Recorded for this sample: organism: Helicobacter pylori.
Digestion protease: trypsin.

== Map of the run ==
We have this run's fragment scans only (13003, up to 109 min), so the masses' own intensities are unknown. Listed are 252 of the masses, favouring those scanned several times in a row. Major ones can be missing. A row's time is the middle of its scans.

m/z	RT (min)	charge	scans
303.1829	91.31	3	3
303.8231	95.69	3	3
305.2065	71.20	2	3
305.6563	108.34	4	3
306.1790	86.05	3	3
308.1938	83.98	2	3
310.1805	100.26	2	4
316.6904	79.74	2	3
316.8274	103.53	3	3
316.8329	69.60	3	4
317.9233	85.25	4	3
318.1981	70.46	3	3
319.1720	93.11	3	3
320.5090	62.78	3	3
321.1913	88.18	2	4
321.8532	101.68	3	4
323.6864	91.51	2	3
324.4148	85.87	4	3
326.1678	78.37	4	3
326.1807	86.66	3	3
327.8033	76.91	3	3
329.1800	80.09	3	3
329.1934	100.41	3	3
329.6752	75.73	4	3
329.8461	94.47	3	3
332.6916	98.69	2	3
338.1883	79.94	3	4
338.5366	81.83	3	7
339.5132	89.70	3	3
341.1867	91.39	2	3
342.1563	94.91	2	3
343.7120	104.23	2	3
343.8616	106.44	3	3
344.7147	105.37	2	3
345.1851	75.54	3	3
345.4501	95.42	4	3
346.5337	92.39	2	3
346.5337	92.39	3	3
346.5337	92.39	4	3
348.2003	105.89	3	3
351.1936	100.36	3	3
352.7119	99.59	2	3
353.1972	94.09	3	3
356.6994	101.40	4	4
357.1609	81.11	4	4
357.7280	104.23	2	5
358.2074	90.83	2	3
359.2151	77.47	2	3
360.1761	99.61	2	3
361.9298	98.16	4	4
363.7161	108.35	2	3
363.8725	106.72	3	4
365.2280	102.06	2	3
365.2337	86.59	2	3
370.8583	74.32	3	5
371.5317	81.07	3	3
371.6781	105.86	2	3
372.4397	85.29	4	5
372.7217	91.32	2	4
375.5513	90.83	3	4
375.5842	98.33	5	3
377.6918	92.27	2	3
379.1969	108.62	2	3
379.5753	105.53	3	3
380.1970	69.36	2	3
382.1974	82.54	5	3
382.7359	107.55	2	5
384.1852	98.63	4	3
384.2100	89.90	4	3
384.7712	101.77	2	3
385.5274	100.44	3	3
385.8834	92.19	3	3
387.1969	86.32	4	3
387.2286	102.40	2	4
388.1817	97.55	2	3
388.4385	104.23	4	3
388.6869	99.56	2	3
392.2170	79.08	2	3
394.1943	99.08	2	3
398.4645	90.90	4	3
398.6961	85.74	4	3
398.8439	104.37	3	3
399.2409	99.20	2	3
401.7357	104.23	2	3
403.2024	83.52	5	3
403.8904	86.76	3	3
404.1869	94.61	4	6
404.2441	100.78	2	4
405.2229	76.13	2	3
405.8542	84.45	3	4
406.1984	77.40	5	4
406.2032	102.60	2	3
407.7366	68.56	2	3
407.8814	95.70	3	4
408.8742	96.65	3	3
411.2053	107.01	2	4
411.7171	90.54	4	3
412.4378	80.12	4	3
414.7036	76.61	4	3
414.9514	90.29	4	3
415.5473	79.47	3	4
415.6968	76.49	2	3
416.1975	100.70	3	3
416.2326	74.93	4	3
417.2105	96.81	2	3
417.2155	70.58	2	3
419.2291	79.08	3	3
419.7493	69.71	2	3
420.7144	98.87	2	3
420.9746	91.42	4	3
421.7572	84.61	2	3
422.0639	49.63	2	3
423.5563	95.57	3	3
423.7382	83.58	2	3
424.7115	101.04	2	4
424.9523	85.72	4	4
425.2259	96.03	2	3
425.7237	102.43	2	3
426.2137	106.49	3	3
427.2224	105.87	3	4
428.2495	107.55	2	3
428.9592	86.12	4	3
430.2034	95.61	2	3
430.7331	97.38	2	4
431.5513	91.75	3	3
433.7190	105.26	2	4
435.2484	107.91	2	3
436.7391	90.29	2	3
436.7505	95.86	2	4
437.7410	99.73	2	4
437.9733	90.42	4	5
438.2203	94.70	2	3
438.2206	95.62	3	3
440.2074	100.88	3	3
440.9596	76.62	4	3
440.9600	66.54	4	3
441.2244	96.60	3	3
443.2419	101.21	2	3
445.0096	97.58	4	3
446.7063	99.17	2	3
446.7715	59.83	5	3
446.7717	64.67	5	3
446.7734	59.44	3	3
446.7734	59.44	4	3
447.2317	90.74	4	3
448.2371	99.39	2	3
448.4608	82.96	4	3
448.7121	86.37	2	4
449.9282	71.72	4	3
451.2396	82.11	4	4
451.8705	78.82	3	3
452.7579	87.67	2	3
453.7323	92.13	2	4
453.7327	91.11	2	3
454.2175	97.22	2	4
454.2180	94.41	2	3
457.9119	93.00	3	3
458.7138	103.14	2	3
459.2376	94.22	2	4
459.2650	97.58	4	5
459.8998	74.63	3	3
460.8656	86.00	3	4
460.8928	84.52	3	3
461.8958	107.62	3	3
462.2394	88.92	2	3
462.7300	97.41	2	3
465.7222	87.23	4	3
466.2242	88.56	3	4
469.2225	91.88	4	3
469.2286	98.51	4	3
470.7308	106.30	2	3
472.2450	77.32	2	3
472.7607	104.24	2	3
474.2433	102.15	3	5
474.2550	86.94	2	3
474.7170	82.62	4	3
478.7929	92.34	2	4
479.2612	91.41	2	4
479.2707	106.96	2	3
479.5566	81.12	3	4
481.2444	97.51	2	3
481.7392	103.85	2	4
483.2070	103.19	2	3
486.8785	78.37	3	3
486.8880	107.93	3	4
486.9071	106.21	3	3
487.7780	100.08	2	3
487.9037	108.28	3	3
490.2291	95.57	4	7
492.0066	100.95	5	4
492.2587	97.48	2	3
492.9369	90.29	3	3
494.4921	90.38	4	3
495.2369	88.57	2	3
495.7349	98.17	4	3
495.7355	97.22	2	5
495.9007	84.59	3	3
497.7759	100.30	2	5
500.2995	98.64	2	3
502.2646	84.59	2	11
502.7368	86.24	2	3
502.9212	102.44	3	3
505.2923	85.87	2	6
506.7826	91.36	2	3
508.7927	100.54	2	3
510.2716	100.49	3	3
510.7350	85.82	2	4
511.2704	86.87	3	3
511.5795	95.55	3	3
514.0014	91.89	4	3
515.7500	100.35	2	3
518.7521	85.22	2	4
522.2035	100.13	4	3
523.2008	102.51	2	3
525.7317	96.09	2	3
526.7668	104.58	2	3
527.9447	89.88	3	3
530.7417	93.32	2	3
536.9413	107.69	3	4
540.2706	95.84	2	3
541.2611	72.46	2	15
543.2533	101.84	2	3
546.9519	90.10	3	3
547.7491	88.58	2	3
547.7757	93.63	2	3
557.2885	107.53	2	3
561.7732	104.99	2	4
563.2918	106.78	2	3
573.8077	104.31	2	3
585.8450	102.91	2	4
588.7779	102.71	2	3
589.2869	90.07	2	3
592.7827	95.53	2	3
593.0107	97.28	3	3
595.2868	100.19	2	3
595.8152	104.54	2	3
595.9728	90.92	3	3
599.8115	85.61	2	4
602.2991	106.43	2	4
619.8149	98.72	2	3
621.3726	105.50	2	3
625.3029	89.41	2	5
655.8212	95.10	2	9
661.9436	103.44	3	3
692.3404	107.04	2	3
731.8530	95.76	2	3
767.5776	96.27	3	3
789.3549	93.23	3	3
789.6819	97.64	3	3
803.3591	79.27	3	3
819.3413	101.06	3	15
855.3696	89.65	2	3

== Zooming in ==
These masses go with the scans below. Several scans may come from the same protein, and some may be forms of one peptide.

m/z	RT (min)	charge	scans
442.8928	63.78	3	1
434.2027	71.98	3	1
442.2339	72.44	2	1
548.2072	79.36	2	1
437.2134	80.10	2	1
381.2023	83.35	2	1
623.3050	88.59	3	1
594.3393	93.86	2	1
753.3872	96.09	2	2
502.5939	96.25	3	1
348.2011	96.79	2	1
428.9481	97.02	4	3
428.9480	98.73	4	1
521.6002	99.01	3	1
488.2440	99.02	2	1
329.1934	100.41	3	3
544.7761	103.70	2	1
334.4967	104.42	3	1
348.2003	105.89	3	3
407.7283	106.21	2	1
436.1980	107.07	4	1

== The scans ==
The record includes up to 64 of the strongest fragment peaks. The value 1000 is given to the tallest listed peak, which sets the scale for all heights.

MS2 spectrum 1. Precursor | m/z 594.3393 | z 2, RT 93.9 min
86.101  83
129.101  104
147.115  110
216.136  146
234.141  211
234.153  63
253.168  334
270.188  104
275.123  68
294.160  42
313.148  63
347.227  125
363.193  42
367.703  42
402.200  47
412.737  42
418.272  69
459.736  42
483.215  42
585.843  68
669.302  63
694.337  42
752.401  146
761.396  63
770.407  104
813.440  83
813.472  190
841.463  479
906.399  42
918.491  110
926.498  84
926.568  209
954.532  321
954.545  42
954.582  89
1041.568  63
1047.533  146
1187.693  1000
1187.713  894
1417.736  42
Peptide call: EERLKNALSK (confidence 65%); alternatively something else (confidence 35%)
Protein: a variant or close relative of Glycine--tRNA ligase alpha subunit (glyQ, A0ABD7CCQ7), if the peptide is right
Peak identities: 129.10 -> y1-H2O, 147.12 -> y1, 216.14 -> y2-H2O, 234.14 -> y2, 347.23 -> y3, 418.27 -> y4, 752.40 -> b6-H2O, 770.41 -> b6, 841.46 -> b7, 954.53 -> b8, 1041.57 -> b9

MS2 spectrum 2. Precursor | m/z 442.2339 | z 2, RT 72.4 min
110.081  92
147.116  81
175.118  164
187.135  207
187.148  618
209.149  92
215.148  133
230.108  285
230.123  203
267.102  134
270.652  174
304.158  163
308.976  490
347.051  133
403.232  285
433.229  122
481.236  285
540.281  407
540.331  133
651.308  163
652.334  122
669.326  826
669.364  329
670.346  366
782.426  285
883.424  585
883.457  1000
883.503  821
Peptide call: TLEHVER (confidence 99%)
Protein: Carboxynorspermidine/carboxyspermidine decarboxylase (BB468_00470, A0AB36S4D6)
Peak identities: 175.12 -> y1, 187.15 -> a2, 270.65 -> y4²⁺, 304.16 -> y2, 403.23 -> y3, 433.23 -> parent-H2O²⁺, 481.24 -> b4, 540.28 -> y4, 651.31 -> y5-H2O, 669.33 -> y5, 782.43 -> y6, 883.46 -> parent

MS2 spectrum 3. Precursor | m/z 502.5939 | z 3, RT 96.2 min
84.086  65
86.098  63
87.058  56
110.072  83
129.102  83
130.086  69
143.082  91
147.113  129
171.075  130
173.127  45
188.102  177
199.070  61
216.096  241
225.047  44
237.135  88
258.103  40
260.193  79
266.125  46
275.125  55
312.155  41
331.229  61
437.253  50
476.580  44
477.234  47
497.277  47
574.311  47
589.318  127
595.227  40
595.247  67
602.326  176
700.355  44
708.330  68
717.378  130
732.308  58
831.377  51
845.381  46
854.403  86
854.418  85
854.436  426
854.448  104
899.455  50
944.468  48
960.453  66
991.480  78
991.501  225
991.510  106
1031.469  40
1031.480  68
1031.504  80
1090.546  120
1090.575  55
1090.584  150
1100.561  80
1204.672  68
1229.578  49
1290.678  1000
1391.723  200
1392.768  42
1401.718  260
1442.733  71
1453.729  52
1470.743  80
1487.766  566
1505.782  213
Peptide call: NTSIVHHQEEALK (confidence 99%)
Protein: Phosphoribosylamine--glycine ligase (purD, Q9ZK07)
Peak identities: 86.10 -> imm(L/I), 110.07 -> imm(H), 129.10 -> y1-H2O, 130.09 -> y1-NH3, 147.11 -> y1, 188.10 -> a2, 199.07 -> b2-NH3, 216.10 -> b2, 237.14 -> internal VH, 260.19 -> y2, 266.13 -> internal HQ, 275.13 -> internal HH, 331.23 -> y3, 437.25 -> internal SIVH, 497.28 -> b5-H2O, 589.32 -> y5, 602.33 -> y10²⁺, 700.36 -> y6-NH3, 717.38 -> y6, 854.44 -> y7, 899.46 -> b8-H2O, 991.50 -> y8, 1090.58 -> y9, 1229.58 -> b11-NH3, 1290.68 -> y11, 1391.72 -> y12

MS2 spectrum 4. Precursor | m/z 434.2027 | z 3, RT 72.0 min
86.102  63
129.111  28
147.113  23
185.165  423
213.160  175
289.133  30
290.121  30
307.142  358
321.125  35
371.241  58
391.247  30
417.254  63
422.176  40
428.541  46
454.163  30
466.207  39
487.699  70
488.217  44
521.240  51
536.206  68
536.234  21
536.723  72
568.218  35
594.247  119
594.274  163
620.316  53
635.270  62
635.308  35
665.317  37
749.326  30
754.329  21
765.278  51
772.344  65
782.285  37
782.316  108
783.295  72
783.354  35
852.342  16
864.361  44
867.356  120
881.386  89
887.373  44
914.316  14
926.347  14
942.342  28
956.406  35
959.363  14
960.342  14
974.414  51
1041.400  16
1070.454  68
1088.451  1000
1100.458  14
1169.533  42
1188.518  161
Peptide call: LVNSDHNVDC[Carbamidomethyl]K (confidence 99%)
Protein: PhnA (phnA, O50577)
Peak identities: 147.11 -> y1, 185.17 -> a2, 213.16 -> b2, 289.13 -> y2-H2O, 290.12 -> y2-NH3, 307.14 -> y2, 422.18 -> y3, 466.21 -> internal DHNV, 487.70 -> y8²⁺, 521.24 -> y4, 536.21 -> y9-NH3²⁺, 635.27 -> y5, 754.33 -> y6-H2O, 772.34 -> y6, 887.37 -> y7, 956.41 -> y8-H2O, 974.41 -> y8, 1088.45 -> y9

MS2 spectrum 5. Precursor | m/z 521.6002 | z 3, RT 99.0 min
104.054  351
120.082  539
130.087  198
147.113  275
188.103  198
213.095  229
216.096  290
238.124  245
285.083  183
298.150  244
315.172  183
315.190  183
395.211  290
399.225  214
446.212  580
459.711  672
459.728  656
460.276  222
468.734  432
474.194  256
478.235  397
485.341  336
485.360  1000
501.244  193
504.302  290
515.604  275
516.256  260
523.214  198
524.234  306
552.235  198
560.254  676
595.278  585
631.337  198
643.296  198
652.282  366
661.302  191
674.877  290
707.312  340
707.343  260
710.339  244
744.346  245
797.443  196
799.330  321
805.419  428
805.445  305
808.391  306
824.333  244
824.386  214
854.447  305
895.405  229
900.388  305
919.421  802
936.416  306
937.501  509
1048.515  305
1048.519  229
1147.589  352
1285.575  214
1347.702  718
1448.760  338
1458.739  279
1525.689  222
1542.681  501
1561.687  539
Compared with scan 3, the neutral mass is about 57.02 Da heavier. Recurring here: that scan's b2, y1 and y7. Shifted by that mass: scan 3's y8 to 1048.52, y9 to 1147.59, y11 to 1347.70, y12 to 1448.76.
Peptide call: NTSIVH[Carbamidomethyl]HQEEALK (confidence 65%); alternatively something else (confidence 35%)
Protein: Phosphoribosylamine--glycine ligase (purD, Q9ZK07), if the peptide is right
Peak identities: 130.09 -> y1-NH3, 147.11 -> y1, 188.10 -> a2, 216.10 -> b2, 460.28 -> y4, 515.60 -> parent-H2O³⁺, 516.26 -> y8-NH3²⁺, 643.30 -> b11-H2O²⁺, 854.45 -> y7, 1048.52 -> y8, 1147.59 -> y9, 1347.70 -> y11, 1448.76 -> y12

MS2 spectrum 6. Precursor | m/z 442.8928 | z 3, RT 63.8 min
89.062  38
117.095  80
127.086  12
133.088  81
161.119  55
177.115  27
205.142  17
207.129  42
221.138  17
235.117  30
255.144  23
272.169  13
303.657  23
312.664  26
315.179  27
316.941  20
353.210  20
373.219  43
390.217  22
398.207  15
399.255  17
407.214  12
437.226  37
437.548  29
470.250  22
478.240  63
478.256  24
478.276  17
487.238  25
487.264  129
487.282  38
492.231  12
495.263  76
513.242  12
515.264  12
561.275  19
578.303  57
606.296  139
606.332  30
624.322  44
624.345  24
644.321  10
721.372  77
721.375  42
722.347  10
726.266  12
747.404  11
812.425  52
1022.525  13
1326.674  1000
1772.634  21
Peptide call: [Carbamidomethyl]-RTYQPHNTPR (confidence 65%); alternatively something else (confidence 35%)
Protein: Large ribosomal subunit protein bL34 (rpmH, P66246), if the peptide is right
Peak identities: 255.14 -> y2-NH3, 272.17 -> y2, 303.66 -> b4²⁺, 312.66 -> y5²⁺, 315.18 -> b2, 373.22 -> y3, 437.23 -> parent-NH3³⁺, 478.24 -> b3, 487.26 -> y4, 578.30 -> a4, 606.30 -> b4, 624.32 -> y5, 721.38 -> y6, 1326.67 -> parent

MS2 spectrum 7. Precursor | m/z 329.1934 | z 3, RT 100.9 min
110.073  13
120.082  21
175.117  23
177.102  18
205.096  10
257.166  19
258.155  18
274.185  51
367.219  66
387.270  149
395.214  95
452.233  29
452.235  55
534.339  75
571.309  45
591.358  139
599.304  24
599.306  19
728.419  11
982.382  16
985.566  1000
Peptide call: RTHGFLVR (confidence 99%)
Protein: Large ribosomal subunit protein bL34 (rpmH, P66246)
Peak identities: 110.07 -> imm(H), 120.08 -> imm(F), 175.12 -> y1, 258.16 -> b2, 274.19 -> y2, 367.22 -> a3, 387.27 -> y3, 395.21 -> b3, 452.24 -> b4, 534.34 -> y4, 571.31 -> a5, 591.36 -> y5, 599.30 -> b5, 728.42 -> y6, 985.57 -> parent

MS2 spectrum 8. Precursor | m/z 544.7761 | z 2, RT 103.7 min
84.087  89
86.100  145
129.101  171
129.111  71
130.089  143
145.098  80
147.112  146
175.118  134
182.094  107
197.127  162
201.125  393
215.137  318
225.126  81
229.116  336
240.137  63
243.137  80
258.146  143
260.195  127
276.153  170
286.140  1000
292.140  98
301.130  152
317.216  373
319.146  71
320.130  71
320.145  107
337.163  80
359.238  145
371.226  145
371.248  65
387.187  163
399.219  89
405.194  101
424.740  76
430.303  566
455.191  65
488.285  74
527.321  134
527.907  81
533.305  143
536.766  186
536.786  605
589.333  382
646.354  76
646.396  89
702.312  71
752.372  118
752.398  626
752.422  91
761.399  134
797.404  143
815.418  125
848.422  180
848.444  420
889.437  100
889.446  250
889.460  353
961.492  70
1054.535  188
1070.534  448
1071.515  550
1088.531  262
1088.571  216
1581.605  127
Peptide call: QAHYTEALR (confidence 99%)
Protein: Uncharacterized protein (A0A6F8EWI3)
Peak identities: 175.12 -> y1, 182.09 -> b2-H2O, 292.14 -> b5-H2O²⁺, 319.15 -> b3-H2O, 320.13 -> b3-NH3, 337.16 -> b3, 359.24 -> y3, 488.29 -> y4, 589.33 -> y5, 752.40 -> y6, 889.45 -> y7

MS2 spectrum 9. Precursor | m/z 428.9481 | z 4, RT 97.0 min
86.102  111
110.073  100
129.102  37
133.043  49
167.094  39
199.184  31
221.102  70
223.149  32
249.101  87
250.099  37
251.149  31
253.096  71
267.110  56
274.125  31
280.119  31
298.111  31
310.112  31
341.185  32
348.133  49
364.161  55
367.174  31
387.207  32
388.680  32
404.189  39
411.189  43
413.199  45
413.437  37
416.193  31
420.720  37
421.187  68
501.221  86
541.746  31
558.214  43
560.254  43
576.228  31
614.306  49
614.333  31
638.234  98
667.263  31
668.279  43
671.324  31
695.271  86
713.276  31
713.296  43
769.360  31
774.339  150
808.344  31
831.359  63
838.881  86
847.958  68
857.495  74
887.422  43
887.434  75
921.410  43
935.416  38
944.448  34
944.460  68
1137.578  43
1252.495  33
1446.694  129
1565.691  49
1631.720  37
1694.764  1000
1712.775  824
Peptide call: EHH[Carbamidomethyl]DHIIC[Carbamidomethyl]LHC[Carbamidomethyl]GK (confidence 50%); alternatively EHHDH[Carbamidomethyl]IIC[Carbamidomethyl]LHC[Carbamidomethyl]GK (confidence 10%); alternatively EHHD[Carbamidomethyl]HIIC[Carbamidomethyl]LHC[Carbamidomethyl]GK (confidence 10%); alternatively something else (confidence 30%)
Positional isomers that this scan does not fully resolve.
Protein: Ferric uptake regulation protein (fur, O25671), if the peptide is right
Peak identities for the first candidate: 110.07 -> imm(H), 129.10 -> y1-H2O, 133.04 -> imm(C(cam)), 249.10 -> b2-H2O, 267.11 -> b2, 348.13 -> b5-H2O²⁺, 364.16 -> y3, 387.21 -> internal IIC[Carbamidomethyl], 501.22 -> y4, 558.21 -> b4-H2O, 560.25 -> internal H[Carbamidomethyl]DHI, 614.31 -> y5, 695.27 -> b5-H2O, 713.28 -> b5, 774.34 -> y6, 808.34 -> b6-H2O, 887.42 -> y7, 1137.58 -> y9, 1446.69 -> y11, 1565.69 -> y12-H2O, 1712.78 -> parent

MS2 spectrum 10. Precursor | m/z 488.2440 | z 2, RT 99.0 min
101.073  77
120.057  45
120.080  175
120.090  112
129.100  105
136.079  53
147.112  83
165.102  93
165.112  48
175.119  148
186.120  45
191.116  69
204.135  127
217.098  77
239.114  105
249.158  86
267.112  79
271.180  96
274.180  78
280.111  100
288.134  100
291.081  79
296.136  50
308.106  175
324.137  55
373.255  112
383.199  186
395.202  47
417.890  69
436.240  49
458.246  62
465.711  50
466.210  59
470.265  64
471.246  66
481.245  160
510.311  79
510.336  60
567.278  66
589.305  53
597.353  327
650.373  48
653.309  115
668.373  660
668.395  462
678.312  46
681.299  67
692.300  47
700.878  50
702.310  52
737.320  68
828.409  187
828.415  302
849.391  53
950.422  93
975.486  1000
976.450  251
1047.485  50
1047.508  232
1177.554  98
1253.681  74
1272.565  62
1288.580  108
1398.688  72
Peptide call: FC[Carbamidomethyl]ASHVVR (confidence 99%)
Protein: 6-carboxy-5,6,7,8-tetrahydropterin synthase (HK440_05260, A0AAE7DU03)
Peak identities: 120.08 -> imm(F), 175.12 -> y1, 280.11 -> a2, 296.14 -> internal ASH, 308.11 -> b2, 373.26 -> y3, 395.20 -> internal ASHV, 510.31 -> y4, 597.35 -> y5, 650.37 -> y6-H2O, 668.37 -> y6, 702.31 -> b6, 828.42 -> y7, 975.49 -> parent

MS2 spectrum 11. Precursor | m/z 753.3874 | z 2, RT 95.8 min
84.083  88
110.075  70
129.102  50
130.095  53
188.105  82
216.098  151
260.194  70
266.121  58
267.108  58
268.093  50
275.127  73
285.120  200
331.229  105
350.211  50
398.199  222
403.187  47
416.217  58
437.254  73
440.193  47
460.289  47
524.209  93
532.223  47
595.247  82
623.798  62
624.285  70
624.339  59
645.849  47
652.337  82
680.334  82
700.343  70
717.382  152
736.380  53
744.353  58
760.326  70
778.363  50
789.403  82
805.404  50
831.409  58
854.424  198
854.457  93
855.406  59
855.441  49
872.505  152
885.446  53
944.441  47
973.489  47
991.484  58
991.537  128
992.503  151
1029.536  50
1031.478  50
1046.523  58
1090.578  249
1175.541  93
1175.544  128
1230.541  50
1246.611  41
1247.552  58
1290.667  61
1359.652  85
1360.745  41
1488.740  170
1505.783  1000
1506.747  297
The same neutral mass as scan 3, at another charge and at about the same time. Recurring here: that scan's b2, y2, y3, y6, y7, y8, y9 and y11.
Peptide call: NTSIVHHQEEALK (confidence 99%)
Protein: Phosphoribosylamine--glycine ligase (purD, Q9ZK07)
Peak identities: 129.10 -> y1-H2O, 188.11 -> a2, 216.10 -> b2, 260.19 -> y2, 285.12 -> b3-H2O, 331.23 -> y3, 398.20 -> b4-H2O, 416.22 -> b4, 524.21 -> internal HQEE, 532.22 -> internal HHQE, 623.80 -> b11²⁺, 645.85 -> y11²⁺, 652.34 -> b6, 680.33 -> b12²⁺, 700.34 -> y6-NH3, 717.38 -> y6, 789.40 -> b7, 854.42 -> y7, 973.49 -> y8-H2O, 991.48 -> y8, 1090.58 -> y9, 1175.54 -> b10, 1290.67 -> y11, 1359.65 -> b12

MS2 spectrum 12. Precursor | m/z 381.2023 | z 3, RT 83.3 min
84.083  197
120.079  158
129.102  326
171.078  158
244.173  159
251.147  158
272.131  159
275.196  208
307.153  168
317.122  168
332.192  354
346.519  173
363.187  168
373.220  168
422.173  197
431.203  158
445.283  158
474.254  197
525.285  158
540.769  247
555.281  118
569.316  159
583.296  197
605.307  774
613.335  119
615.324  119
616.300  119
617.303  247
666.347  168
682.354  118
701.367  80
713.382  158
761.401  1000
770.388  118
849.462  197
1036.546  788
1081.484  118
Peptide call: no peptide assigned

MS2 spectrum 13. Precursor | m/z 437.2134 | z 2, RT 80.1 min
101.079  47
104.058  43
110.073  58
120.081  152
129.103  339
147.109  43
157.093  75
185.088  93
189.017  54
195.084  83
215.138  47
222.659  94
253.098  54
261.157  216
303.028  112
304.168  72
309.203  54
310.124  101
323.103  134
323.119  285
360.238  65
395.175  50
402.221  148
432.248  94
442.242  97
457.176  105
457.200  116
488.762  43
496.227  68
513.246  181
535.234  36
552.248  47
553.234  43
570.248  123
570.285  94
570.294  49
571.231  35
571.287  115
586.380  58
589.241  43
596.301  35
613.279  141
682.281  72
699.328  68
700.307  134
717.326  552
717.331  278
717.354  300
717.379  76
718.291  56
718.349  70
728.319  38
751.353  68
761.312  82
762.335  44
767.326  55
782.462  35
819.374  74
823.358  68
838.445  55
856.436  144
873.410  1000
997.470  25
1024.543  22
Peptide call: GVFGHDNK (confidence 90%)
Protein: tRNA (N(6)-L-threonylcarbamoyladenosine(37)-C(2))-methylthiotransferase MtaB (B0X56_04850, A0ABD6QWW9) (or a close relative)
Peak identities: 110.07 -> imm(H), 120.08 -> imm(F), 129.10 -> a2, 261.16 -> y2, 304.17 -> b3, 513.25 -> y4, 613.28 -> b6, 699.33 -> y6-H2O, 700.31 -> y6-NH3, 717.33 -> y6

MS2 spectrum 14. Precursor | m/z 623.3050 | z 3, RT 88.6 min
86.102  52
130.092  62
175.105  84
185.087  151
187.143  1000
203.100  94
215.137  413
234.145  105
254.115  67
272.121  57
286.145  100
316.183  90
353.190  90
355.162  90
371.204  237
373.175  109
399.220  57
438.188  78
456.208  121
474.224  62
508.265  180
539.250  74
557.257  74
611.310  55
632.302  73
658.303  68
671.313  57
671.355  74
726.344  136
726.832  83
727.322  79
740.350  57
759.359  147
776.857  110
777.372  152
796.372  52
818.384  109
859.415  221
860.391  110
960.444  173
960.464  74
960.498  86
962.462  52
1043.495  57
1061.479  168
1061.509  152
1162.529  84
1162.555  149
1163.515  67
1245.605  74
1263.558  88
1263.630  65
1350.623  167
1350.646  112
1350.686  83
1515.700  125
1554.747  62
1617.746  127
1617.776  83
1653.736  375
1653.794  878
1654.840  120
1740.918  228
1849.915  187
Peptide call: TLTTTSTTTTTSYHHSK (confidence 99%)
Protein: Outer membrane protein (HK440_04060, A0AAE7AR21)
Peak identities: 187.14 -> a2, 215.14 -> b2, 234.15 -> y2, 316.18 -> b3, 353.19 -> y3-H2O, 371.20 -> y3, 399.22 -> b4-H2O, 438.19 -> internal YHH, 508.27 -> y4, 632.30 -> y11²⁺, 671.31 -> y5, 726.34 -> y13²⁺, 740.35 -> y6-H2O, 776.86 -> y14²⁺, 818.38 -> y15-H2O²⁺, 859.42 -> y7, 960.44 -> y8, 1043.50 -> y9-H2O, 1061.51 -> y9, 1162.56 -> y10, 1245.61 -> y11-H2O, 1350.62 -> y12, 1653.79 -> y15

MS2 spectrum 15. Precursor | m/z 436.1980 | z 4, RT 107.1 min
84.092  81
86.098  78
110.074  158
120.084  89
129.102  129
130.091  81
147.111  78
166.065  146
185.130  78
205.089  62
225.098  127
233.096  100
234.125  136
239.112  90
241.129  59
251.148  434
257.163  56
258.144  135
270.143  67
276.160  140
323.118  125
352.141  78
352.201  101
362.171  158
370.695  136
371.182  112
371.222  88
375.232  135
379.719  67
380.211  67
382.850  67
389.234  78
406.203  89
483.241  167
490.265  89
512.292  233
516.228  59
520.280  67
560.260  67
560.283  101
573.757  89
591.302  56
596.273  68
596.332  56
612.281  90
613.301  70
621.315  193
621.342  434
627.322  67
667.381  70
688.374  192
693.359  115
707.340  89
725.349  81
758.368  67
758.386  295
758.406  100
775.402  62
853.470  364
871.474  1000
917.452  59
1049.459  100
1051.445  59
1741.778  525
Peptide call: SHKNEPC[Carbamidomethyl]DFDHVTR (confidence 90%)
Protein: DNA methyltransferase (EGV97_02470, A0A7Z6V0X7)
Peak identities: 110.07 -> imm(H), 120.08 -> imm(F), 225.10 -> b2, 234.13 -> b4²⁺, 375.23 -> y3, 512.29 -> y4, 516.23 -> y8-H2O²⁺, 573.76 -> y9²⁺, 596.27 -> b5, 627.32 -> y5, 1049.46 -> y8, 1741.78 -> parent

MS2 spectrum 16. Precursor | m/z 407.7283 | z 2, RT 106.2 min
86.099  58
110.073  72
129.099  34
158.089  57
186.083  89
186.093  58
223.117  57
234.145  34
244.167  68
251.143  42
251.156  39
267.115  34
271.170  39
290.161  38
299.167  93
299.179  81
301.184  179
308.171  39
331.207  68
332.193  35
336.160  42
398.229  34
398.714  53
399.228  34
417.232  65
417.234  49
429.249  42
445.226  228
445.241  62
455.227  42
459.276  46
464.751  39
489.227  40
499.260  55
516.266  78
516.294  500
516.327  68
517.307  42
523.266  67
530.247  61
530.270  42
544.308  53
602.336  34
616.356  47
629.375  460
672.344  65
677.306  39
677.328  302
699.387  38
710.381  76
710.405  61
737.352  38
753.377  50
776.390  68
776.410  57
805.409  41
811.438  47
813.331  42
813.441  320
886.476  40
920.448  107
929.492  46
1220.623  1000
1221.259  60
Peptide call: NALGQVGR (confidence 95%)
Protein: Outer membrane protein (HPATCC43504_01106, A0AAD1G3Q6)
Peak identities: 86.10 -> imm(L/I), 299.17 -> b3, 331.21 -> y3, 459.28 -> y4, 499.26 -> y5-NH3, 516.29 -> y5, 629.38 -> y6

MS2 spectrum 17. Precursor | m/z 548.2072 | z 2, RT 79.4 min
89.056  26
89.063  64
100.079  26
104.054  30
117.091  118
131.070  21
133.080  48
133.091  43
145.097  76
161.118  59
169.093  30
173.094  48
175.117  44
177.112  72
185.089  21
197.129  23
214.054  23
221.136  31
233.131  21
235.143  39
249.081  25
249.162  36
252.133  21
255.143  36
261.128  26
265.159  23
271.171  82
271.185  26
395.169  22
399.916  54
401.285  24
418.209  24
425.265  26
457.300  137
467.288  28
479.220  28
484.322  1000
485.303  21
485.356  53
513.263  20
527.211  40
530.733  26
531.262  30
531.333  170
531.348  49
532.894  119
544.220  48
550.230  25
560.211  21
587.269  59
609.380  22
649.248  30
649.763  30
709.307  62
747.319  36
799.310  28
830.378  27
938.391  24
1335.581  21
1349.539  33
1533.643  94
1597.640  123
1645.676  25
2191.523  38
Peptide call: no confident match

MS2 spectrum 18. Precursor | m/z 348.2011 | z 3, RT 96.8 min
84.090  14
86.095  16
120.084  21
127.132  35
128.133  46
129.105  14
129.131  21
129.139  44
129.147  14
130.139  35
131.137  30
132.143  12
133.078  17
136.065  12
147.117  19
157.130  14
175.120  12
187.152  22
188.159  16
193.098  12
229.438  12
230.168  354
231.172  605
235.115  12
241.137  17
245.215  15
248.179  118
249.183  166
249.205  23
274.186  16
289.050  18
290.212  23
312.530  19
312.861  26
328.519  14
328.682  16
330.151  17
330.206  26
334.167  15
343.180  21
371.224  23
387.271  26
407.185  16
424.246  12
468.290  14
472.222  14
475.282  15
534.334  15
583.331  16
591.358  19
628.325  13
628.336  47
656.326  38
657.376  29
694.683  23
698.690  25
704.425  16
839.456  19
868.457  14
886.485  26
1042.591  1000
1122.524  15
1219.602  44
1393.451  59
Peptide call: RTH[Carbamidomethyl]GFLVR (confidence 40%); alternatively something else (confidence 60%)
Protein: Large ribosomal subunit protein bL34 (rpmH, P66246), if the peptide is right
Peak identities: 86.10 -> imm(L/I), 175.12 -> y1, 274.19 -> y2, 387.27 -> y3, 534.33 -> y4, 591.36 -> y5, 628.33 -> a5, 656.33 -> b5, 886.49 -> y7, 1042.59 -> parent

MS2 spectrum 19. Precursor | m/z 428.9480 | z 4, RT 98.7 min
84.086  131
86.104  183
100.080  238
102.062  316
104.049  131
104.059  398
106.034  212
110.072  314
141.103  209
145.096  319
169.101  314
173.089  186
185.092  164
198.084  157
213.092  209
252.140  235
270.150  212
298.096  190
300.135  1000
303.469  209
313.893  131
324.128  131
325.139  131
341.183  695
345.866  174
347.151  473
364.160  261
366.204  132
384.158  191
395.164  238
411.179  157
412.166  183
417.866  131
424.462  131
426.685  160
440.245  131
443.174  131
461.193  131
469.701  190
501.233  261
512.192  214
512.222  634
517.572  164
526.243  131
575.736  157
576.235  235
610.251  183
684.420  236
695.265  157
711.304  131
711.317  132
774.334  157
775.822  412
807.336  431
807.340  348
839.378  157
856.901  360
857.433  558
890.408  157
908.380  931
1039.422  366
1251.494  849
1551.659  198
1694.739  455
Peptide call: no confident match

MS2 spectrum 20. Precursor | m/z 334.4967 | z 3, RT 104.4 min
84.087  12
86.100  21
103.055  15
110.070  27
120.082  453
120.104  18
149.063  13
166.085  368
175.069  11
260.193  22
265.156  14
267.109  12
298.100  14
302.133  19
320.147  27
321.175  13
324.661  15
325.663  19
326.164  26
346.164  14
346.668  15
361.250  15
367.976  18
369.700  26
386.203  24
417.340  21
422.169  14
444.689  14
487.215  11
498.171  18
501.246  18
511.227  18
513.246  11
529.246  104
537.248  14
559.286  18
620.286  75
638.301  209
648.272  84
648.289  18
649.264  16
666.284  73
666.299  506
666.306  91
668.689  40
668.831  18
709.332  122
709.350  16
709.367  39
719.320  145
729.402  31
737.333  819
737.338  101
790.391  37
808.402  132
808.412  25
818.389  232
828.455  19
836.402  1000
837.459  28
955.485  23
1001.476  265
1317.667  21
Peptide call: ERENHAVF (confidence 95%)
Protein: tRNA (N(6)-L-threonylcarbamoyladenosine(37)-C(2))-methylthiotransferase MtaB (B0X56_04850, A0ABD6QWW9) (or a close relative)
Peak identities: 110.07 -> imm(H), 120.08 -> imm(F), 166.09 -> y1, 265.16 -> y2, 501.25 -> parent²⁺, 511.23 -> b4-H2O, 529.25 -> b4, 638.30 -> a5, 648.29 -> b5-H2O, 649.26 -> b5-NH3, 666.30 -> b5, 719.32 -> b6-H2O, 737.33 -> b6, 808.41 -> a7, 818.39 -> b7-H2O, 836.40 -> b7, 1001.48 -> parent

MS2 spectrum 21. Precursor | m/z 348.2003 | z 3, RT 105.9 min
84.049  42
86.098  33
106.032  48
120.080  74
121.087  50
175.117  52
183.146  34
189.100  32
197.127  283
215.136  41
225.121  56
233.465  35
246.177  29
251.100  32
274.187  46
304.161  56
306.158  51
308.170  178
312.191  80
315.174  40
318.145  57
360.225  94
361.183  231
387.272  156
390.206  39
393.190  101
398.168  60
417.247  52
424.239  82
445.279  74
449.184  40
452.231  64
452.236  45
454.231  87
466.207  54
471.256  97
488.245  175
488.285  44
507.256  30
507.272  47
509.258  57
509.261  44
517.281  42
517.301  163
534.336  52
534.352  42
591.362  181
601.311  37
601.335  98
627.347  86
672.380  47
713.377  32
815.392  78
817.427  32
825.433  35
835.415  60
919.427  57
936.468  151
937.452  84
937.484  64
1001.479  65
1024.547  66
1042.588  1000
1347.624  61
Peptide call: [Carbamidomethyl]-RTHGFLVR (confidence 30%); alternatively RTH[Carbamidomethyl]GFLVR (confidence 5%); alternatively something else (confidence 65%)
Positional isomers that this scan does not fully resolve.
Protein: Large ribosomal subunit protein bL34 (rpmH, P66246), if the peptide is right
Peak identities for the first candidate: 86.10 -> imm(L/I), 120.08 -> imm(F), 175.12 -> y1, 274.19 -> y2, 315.17 -> b2, 387.27 -> y3, 424.24 -> a3, 452.24 -> b3, 509.26 -> b4, 534.34 -> y4, 591.36 -> y5, 1042.59 -> parent

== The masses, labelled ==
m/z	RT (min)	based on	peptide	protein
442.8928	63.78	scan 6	[Carbamidomethyl]-RTYQPHNTPR (uncertain)	rpmH, if the peptide is right
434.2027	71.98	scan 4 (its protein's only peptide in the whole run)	LVNSDHNVDC[Carbamidomethyl]K	phnA (rests on one peptide)
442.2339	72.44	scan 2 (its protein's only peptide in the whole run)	TLEHVER	Carboxynorspermidine/carboxyspermidine decarboxylase (A0AB36S4D6) (rests on one peptide)
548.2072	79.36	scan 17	no label	-
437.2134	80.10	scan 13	GVFGHDNK	tRNA (N(6)-L-threonylcarbamoyladenosine(37)-C(2))-methylthiotransferase MtaB (A0ABD6QWW9) (or a close relative)
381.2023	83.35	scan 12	no label	-
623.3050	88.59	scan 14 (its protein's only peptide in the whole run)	TLTTTSTTTTTSYHHSK	Outer membrane protein (A0AAE7AR21) (rests on one peptide)
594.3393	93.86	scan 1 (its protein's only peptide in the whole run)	EERLKNALSK (uncertain)	a variant or close relative of glyQ, if the peptide is right (rests on one peptide)
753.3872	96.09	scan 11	NTSIVHHQEEALK	purD
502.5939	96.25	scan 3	NTSIVHHQEEALK	purD
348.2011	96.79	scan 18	RTH[Carbamidomethyl]GFLVR (only a guess)	rpmH, if the peptide is right
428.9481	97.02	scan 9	EHH[Carbamidomethyl]DHIIC[Carbamidomethyl]LHC[Carbamidomethyl]GK (uncertain)	fur, if the peptide is right
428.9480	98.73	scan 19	no label	-
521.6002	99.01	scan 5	NTSIVH[Carbamidomethyl]HQEEALK (uncertain)	purD, if the peptide is right
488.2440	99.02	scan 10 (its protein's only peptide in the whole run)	FC[Carbamidomethyl]ASHVVR	6-carboxy-5,6,7,8-tetrahydropterin synthase (A0AAE7DU03) (rests on one peptide)
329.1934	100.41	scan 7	RTHGFLVR	rpmH
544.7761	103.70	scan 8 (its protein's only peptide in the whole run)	QAHYTEALR	Uncharacterized protein (A0A6F8EWI3) (rests on one peptide)
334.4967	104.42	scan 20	ERENHAVF	tRNA (N(6)-L-threonylcarbamoyladenosine(37)-C(2))-methylthiotransferase MtaB (A0ABD6QWW9) (or a close relative)
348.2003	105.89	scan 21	[Carbamidomethyl]-RTHGFLVR (only a guess)	rpmH, if the peptide is right
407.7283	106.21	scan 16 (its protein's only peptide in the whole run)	NALGQVGR	Outer membrane protein (A0AAD1G3Q6) (rests on one peptide)
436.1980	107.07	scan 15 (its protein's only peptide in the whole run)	SHKNEPC[Carbamidomethyl]DFDHVTR	DNA methyltransferase (A0A7Z6V0X7) (rests on one peptide)

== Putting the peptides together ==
- Scans 13 and 20: 2 peptides of tRNA (N(6)-L-threonylcarbamoyladenosine(37)-C(2))-methylthiotransferase MtaB (B0X56_04850, A0ABD6QWW9). These scans cover residues 91-98 and 411-418 of its 418 residues. Each could also come from a close relative.